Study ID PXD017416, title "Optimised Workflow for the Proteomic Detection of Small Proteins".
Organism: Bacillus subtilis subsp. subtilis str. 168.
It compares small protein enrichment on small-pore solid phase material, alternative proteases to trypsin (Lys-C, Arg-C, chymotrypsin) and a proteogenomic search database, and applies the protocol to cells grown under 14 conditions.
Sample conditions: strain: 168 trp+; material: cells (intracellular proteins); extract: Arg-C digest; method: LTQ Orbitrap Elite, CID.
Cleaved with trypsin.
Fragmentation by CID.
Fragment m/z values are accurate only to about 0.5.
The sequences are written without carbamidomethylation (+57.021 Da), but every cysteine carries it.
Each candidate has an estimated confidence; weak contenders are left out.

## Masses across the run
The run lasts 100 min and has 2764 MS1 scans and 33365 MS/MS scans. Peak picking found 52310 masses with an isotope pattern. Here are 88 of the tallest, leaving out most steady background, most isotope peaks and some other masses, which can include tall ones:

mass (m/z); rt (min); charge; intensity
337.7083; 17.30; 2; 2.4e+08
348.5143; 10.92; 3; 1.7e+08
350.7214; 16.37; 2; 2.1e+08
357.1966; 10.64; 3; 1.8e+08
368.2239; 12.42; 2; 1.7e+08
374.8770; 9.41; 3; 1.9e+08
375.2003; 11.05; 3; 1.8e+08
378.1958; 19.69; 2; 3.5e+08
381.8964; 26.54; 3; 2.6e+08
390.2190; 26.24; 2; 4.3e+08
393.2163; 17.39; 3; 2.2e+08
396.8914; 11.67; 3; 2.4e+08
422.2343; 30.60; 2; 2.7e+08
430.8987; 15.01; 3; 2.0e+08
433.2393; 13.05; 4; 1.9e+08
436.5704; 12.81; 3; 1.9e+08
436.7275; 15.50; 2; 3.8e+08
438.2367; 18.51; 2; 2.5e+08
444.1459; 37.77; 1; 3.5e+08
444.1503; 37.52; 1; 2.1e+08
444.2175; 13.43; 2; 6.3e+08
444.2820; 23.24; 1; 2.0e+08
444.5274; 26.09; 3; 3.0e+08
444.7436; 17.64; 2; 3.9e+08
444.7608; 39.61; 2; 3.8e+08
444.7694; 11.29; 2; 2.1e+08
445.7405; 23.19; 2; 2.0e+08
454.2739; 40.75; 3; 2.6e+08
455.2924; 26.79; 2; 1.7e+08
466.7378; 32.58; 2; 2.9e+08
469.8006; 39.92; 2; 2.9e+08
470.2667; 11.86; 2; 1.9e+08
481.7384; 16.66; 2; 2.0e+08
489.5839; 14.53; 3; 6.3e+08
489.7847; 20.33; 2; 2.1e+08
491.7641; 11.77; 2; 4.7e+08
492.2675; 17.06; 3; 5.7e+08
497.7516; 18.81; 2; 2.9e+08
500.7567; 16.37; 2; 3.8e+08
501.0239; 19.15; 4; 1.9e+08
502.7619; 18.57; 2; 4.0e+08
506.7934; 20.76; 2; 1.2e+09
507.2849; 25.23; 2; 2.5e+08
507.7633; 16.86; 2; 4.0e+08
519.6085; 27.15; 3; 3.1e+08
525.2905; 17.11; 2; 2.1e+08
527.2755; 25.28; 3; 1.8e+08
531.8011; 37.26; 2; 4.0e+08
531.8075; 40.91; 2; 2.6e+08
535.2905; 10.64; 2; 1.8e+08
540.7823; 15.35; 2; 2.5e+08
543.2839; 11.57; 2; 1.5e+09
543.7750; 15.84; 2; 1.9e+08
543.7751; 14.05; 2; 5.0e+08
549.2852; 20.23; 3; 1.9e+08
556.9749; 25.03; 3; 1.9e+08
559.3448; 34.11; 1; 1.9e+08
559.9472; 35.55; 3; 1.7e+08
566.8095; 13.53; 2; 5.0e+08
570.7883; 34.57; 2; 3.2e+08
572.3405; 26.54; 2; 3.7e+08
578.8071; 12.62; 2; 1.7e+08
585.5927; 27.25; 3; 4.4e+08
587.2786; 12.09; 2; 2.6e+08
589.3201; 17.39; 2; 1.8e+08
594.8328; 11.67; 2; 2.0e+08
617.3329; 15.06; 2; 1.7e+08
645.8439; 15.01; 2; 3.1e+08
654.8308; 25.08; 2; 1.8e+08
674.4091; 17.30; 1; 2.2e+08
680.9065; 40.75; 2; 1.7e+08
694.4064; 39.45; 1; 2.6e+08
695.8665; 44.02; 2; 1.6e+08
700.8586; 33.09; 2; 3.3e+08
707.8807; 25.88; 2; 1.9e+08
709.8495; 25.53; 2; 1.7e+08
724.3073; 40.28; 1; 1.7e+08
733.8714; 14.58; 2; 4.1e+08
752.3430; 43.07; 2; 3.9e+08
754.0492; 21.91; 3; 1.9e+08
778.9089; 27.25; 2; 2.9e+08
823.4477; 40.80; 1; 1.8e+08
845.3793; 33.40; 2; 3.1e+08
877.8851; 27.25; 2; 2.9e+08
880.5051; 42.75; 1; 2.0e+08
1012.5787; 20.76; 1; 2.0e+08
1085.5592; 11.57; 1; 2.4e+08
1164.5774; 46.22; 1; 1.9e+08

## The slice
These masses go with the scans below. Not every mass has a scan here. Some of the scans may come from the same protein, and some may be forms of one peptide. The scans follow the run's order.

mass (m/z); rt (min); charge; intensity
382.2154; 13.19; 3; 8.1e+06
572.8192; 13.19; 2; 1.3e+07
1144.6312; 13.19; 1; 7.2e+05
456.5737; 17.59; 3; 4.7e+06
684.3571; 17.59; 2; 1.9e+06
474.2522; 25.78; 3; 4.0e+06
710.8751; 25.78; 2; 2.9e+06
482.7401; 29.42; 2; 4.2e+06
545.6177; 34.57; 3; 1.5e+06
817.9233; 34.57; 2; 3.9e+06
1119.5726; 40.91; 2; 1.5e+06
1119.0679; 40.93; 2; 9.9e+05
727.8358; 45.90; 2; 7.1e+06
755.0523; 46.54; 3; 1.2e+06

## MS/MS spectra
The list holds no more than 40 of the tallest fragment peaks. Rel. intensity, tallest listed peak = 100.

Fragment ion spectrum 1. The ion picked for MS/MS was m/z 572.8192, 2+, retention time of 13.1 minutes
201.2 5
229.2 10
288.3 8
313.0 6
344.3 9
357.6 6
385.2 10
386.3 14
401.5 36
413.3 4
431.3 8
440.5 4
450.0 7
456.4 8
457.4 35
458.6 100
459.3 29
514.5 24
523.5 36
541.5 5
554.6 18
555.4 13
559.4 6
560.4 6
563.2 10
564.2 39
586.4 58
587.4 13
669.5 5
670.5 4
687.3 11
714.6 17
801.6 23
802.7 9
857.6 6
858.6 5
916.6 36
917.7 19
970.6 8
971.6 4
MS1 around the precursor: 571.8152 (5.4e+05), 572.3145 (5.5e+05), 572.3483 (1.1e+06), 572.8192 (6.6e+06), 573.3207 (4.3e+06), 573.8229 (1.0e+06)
Best candidate: VEDSKQGIIR (confidence 99%)
Protein: Small ribosomal subunit protein uS8 (rpsH, P12879)
Identified fragments:
* 201.2 = a2
* 229.2 = b2
* 288.3 = y2
* 344.3 = b3
* 401.5 = y3 or y7++
* 413.3 = b4-H2O
* 431.3 = b4
* 440.5 = y4-H2O
* 450.0 = y8-H2O++
* 458.6 = y8++ or y4
* 514.5 = y9-H2O++
* 523.5 = y9++
* 541.5 = b5-H2O
* 559.4 = b5
* 564.2 = prec-H2O++
* 586.4 = y5
* 587.4 = y5 M+1
* 669.5 = b6-H2O
* 687.3 = b6
* 714.6 = y6
* 801.6 = y7
* 802.7 = y7 M+1
* 857.6 = b8
* 916.6 = y8
* 917.7 = y8 M+1
* 970.6 = b9
* 971.6 = b9 M+1

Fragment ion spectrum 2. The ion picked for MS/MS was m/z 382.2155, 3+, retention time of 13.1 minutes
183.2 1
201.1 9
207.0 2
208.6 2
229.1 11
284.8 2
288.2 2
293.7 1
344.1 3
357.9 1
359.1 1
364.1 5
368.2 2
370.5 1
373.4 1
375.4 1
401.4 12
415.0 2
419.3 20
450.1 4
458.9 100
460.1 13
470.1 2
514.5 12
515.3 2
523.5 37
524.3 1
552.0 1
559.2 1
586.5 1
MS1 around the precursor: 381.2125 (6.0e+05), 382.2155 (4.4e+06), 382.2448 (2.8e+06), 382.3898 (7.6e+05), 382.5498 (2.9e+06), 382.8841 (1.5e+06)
The same neutral mass as scan 1, in a different charge state and at about the same time. Shared peaks include scan 1's b2, y2 and y9++.
Best candidate: VEDSKQGIIR (confidence 99%)
Protein: Small ribosomal subunit protein uS8 (rpsH, P12879)
Identified fragments:
* 201.1 = a2
* 229.1 = b2
* 288.2 = y2
* 401.4 = y7++ or y3
* 458.9 = y8++
* 514.5 = y9-H2O++
* 523.5 = y9++

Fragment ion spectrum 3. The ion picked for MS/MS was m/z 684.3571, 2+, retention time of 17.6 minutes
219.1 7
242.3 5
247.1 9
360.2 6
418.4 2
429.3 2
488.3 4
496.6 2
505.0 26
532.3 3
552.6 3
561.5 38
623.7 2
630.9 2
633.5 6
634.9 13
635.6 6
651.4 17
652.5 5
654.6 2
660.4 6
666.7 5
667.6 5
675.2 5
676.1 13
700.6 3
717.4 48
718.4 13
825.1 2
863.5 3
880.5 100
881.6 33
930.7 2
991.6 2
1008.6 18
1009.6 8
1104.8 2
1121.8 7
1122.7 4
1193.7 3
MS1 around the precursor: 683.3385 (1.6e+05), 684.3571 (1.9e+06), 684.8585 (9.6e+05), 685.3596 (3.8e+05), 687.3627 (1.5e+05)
Best candidate: VFLKYGQNNER (confidence 99%)
Protein: Small ribosomal subunit protein uS8 (rpsH, P12879)
Identified fragments:
* 219.1 = a2
* 247.1 = b2
* 360.2 = b3
* 418.4 = y3
* 488.3 = b4
* 505.0 = y8++
* 532.3 = y4
* 561.5 = y9++
* 633.5 = b5-H2O
* 634.9 = y10++
* 651.4 = b5
* 652.5 = b5 M+1
* 660.4 = y5
* 717.4 = y6
* 718.4 = y6 M+1
* 863.5 = y7-NH3
* 880.5 = y7
* 881.6 = y7 M+1
* 991.6 = y8-NH3
* 1008.6 = y8
* 1009.6 = y8 M+1
* 1193.7 = b10

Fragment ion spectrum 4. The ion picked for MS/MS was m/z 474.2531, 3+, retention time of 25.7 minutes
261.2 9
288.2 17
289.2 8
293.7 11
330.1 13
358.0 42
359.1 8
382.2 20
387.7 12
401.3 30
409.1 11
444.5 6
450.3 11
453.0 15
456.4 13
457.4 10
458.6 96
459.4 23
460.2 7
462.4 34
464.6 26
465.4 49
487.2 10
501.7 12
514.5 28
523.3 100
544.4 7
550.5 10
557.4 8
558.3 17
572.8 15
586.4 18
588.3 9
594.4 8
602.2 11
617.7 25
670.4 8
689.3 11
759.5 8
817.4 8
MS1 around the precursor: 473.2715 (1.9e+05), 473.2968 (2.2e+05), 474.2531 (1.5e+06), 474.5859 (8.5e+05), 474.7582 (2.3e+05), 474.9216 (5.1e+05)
Compared with scan 1, this peptide measures about 276.11 Da heavier. Shared peaks include that scan's y2, y5 and y9++.
Best candidate: EFVEDSKQGIIR (confidence 99%)
Protein: Small ribosomal subunit protein uS8 (rpsH, P12879)
Identified fragments:
* 288.2 = y2
* 293.7 = y5++
* 358.0 = y6++
* 401.3 = y3
* 458.6 = y8++ or y4
* 487.2 = b4-H2O
* 523.3 = y9++
* 558.3 = b10-H2O++
* 572.8 = y10++
* 586.4 = y5
* 602.2 = b5-H2O
* 689.3 = b6-H2O
* 817.4 = b7-H2O

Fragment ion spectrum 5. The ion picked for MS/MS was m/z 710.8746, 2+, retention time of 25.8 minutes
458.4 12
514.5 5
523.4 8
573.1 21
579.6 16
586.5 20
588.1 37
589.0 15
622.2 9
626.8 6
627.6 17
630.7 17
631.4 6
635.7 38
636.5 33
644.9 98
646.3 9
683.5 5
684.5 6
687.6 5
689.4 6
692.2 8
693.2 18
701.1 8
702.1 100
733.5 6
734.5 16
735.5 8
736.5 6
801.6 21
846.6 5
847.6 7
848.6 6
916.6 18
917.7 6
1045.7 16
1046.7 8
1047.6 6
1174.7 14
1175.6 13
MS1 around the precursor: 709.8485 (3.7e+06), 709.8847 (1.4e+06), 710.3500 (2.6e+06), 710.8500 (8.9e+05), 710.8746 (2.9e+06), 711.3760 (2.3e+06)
The same neutral mass as scan 4, in a different charge state and at about the same time. Recurring here: scan 4's y5, y9++ and y10++.
Best candidate: EFVEDSKQGIIR (confidence 99%)
Protein: Small ribosomal subunit protein uS8 (rpsH, P12879)
Identified fragments:
* 458.4 = y4
* 514.5 = y9-H2O++
* 523.4 = y9++
* 573.1 = y10++
* 586.5 = y5
* 689.4 = b6-H2O
* 702.1 = prec-H2O++
* 801.6 = y7
* 916.6 = y8
* 917.7 = y8 M+1
* 1045.7 = y9
* 1046.7 = y9 M+1

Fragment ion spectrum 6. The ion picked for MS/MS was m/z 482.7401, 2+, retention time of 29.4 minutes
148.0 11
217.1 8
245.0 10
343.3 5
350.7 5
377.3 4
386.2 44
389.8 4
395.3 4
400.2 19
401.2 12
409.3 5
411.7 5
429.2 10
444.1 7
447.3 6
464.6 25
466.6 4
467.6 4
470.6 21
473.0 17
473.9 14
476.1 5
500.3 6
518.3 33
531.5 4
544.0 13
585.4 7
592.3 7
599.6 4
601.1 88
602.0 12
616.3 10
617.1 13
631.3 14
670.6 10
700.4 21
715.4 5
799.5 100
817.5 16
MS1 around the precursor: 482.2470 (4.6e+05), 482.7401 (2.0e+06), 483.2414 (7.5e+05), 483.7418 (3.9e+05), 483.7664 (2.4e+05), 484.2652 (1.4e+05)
Best candidate: EGFIRDVE (confidence 99%)
Protein: Small ribosomal subunit protein uS8 (rpsH, P12879)
Identified fragments:
* 148.0 = y1
* 389.8 = y6++
* 429.2 = b4-H2O
* 447.3 = b4
* 500.3 = y4-H2O
* 518.3 = y4
* 585.4 = b5-H2O
* 631.3 = y5
* 700.4 = b6-H2O
* 799.5 = b7-H2O
* 817.5 = b7

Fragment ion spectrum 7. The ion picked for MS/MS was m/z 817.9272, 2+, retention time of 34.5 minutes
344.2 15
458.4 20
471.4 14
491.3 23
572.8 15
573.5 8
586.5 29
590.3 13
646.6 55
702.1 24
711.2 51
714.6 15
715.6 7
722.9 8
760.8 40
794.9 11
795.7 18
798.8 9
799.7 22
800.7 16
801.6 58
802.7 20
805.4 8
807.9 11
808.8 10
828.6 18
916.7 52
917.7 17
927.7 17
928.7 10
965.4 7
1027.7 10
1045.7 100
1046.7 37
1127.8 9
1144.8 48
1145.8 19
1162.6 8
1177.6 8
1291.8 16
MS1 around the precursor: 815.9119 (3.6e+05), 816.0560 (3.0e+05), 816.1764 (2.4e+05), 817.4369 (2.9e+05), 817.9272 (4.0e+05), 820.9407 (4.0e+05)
Relative to scan 5, this peptide measures about 214.11 Da heavier. Shared peaks include scan 5's y4, y5, y7, y8 and y9.
Best candidate: DVEFVEDSKQGIIR (confidence 99%)
Protein: Small ribosomal subunit protein uS8 (rpsH, P12879)
Identified fragments:
* 344.2 = b3
* 458.4 = y4
* 491.3 = b4
* 586.5 = y5
* 590.3 = b5
* 646.6 = y11++
* 702.1 = y12-H2O++
* 711.2 = y12++
* 714.6 = y6
* 715.6 = y6 M+1
* 760.8 = y13++
* 801.6 = y7
* 802.7 = y7 M+1
* 916.7 = y8
* 917.7 = y8 M+1
* 1027.7 = y9-H2O
* 1045.7 = y9
* 1046.7 = y9 M+1
* 1127.8 = y10-NH3
* 1144.8 = y10
* 1145.8 = y10 M+1
* 1177.6 = b10
* 1291.8 = y11

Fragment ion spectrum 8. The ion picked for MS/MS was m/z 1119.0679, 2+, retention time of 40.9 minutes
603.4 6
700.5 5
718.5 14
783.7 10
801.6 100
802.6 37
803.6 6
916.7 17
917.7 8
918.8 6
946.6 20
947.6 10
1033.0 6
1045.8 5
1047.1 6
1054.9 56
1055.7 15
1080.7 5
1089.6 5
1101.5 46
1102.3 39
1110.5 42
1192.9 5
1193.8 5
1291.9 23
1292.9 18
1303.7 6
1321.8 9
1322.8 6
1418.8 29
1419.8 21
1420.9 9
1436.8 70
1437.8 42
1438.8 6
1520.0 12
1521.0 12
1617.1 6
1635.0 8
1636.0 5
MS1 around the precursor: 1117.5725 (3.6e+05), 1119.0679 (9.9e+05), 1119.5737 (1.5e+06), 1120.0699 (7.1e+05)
Relative to scan 7, this peptide measures about 602.28 Da heavier. The peaks in common include scan 7's y7, y8, y9 and y11. Moved by the same mass: scan 7's b3 to 946.6 (b8 here), b5 to 1192.9 (b10 here).
Best candidate: EGFIRDVEFVEDSKQGIIR (confidence 99%)
Protein: Small ribosomal subunit protein uS8 (rpsH, P12879)
Identified fragments:
* 603.4 = b5
* 700.5 = b6-H2O
* 718.5 = b6
* 783.7 = y7-H2O
* 801.6 = y7
* 802.6 = y7 M+1
* 916.7 = y8
* 917.7 = y8 M+1
* 946.6 = b8
* 947.6 = b8 M+1
* 1045.8 = y9
* 1054.9 = y18++
* 1110.5 = prec-H2O++
* 1192.9 = b10
* 1291.9 = y11
* 1292.9 = y11 M+1
* 1303.7 = b11-H2O
* 1321.8 = b11
* 1322.8 = b11 M+1
* 1418.8 = b12-H2O
* 1420.9 = y12
* 1436.8 = b12
* 1437.8 = b12 M+1
* 1520.0 = y13
* 1521.0 = y13 M+1
* 1617.1 = y14-H2O
* 1635.0 = y14
* 1636.0 = y14 M+1

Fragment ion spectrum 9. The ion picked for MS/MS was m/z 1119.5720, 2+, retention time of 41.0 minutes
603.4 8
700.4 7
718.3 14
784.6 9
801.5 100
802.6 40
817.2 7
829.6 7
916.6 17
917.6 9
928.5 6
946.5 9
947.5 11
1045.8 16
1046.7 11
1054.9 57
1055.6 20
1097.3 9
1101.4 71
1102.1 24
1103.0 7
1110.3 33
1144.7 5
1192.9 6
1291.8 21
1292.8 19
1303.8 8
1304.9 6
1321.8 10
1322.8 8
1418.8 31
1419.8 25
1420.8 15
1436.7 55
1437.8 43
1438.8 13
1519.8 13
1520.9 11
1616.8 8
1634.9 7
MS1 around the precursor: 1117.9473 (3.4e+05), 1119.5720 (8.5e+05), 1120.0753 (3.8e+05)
Best candidate: EGFIRDVEFVEDSKQGIIR via the M+1 peak (confidence 99%)
Protein: Small ribosomal subunit protein uS8 (rpsH, P12879)
Identified fragments:
* 603.4 = b5
* 700.4 = b6-H2O
* 718.3 = b6
* 784.6 = y7-NH3
* 801.5 = y7
* 802.6 = y7 M+1
* 916.6 = y8
* 917.6 = y8 M+1
* 928.5 = b8-H2O
* 946.5 = b8
* 1045.8 = y18-H2O++ or y9
* 1054.9 = y18++
* 1110.3 = prec-H2O++
* 1144.7 = y10
* 1291.8 = y11
* 1292.8 = y11 M+1
* 1303.8 = b11-H2O
* 1304.9 = b11-H2O M+1
* 1321.8 = b11
* 1322.8 = b11 M+1
* 1418.8 = b12-H2O
* 1419.8 = b12-H2O M+1
* 1420.8 = y12
* 1436.7 = b12
* 1437.8 = b12 M+1
* 1519.8 = y13
* 1520.9 = y13 M+1
* 1616.8 = y14-H2O

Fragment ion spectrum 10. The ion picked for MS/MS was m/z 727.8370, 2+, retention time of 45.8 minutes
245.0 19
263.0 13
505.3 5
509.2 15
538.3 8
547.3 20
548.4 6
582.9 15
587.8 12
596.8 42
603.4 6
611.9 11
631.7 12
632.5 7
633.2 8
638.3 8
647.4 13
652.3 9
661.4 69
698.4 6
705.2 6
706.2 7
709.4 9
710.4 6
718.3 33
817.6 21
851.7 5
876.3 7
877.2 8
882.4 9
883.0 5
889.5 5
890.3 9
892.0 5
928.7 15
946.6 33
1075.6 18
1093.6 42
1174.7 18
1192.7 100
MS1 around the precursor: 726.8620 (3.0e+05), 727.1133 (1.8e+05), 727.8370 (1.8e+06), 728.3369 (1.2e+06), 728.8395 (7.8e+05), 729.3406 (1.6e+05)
Compared with scan 8, the neutral mass is about 782.46 Da lighter. The peaks in common include that scan's b5, b6, b8 and b10. Moved by the same mass: that scan's y9 to 263.0 (y2 here), y11 to 509.2 (y4 here), y12 to 638.3 (y5 here).
Best candidate: EGFIRDVEFVED (confidence 99%)
Protein: Small ribosomal subunit protein uS8 (rpsH, P12879)
Identified fragments:
* 245.0 = y2-H2O
* 263.0 = y2
* 509.2 = y4
* 547.3 = b9++
* 596.8 = b10++
* 603.4 = b5
* 638.3 = y5
* 661.4 = b11++
* 718.3 = b6
* 817.6 = b7
* 928.7 = b8-H2O
* 946.6 = b8
* 1075.6 = b9-H2O
* 1093.6 = b9
* 1174.7 = b10-H2O
* 1192.7 = b10

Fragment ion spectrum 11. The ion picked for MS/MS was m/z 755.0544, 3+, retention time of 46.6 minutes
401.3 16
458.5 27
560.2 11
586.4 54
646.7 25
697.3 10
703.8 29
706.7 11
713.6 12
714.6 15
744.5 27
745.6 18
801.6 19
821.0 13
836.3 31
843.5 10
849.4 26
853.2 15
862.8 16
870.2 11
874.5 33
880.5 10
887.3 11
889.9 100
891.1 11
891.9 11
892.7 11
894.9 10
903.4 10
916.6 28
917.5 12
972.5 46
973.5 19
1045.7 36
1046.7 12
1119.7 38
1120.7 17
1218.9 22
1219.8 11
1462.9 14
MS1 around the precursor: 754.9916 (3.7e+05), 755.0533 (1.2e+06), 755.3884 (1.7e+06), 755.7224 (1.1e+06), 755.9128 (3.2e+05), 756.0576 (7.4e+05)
Relative to scan 8, the neutral mass is about 26.02 Da heavier. Recurring here: that scan's y7, y8 and y9. Shifted by that mass: that scan's b6 to 744.5, b8 to 972.5, b12 to 1462.9.
Best candidate: [Delta:H(2)C(2)]-EGFIRDVEFVEDSKQGIIR (confidence 80%)
Protein: Small ribosomal subunit protein uS8 (rpsH, P12879), if the peptide is right
Identified fragments:
* 401.3 = y3 or y7++
* 458.5 = y4
* 560.2 = b14+++ or b9++
* 586.4 = y5
* 646.7 = y11++
* 697.3 = b18+++
* 703.8 = y18+++
* 714.6 = y6
* 744.5 = b6
* 801.6 = y7
* 843.5 = b7
* 887.3 = y15-H2O++
* 903.4 = b15++
* 916.6 = y8
* 917.5 = y8 M+1
* 972.5 = b8
* 973.5 = b8 M+1
* 1045.7 = y9
* 1046.7 = y9 M+1
* 1119.7 = b9
* 1120.7 = b9 M+1
* 1462.9 = b12

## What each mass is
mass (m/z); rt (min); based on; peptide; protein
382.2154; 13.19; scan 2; VEDSKQGIIR; rpsH
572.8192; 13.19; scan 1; VEDSKQGIIR; rpsH
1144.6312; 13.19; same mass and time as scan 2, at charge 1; VEDSKQGIIR; rpsH
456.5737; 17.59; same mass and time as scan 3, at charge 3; VFLKYGQNNER; rpsH
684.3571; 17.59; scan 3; VFLKYGQNNER; rpsH
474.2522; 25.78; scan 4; EFVEDSKQGIIR; rpsH
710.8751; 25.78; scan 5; EFVEDSKQGIIR; rpsH
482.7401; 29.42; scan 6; EGFIRDVE; rpsH
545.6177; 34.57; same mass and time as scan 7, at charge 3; DVEFVEDSKQGIIR; rpsH
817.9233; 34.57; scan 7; DVEFVEDSKQGIIR; rpsH
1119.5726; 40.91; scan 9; EGFIRDVEFVEDSKQGIIR via the M+1 peak; rpsH
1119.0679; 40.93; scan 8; EGFIRDVEFVEDSKQGIIR; rpsH
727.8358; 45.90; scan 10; EGFIRDVEFVED; rpsH
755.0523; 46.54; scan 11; [Delta:H(2)C(2)]-EGFIRDVEFVEDSKQGIIR (uncertain); rpsH, if the peptide is right

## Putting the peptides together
- Scans 1, 2, 3, 4, 5, 6, 7, 8, 9 and 10: 7 peptides of Small ribosomal subunit protein uS8 (rpsH, P12879). These scans cover residues 43-72 of its 132 residues. Scan 11 may belong here too.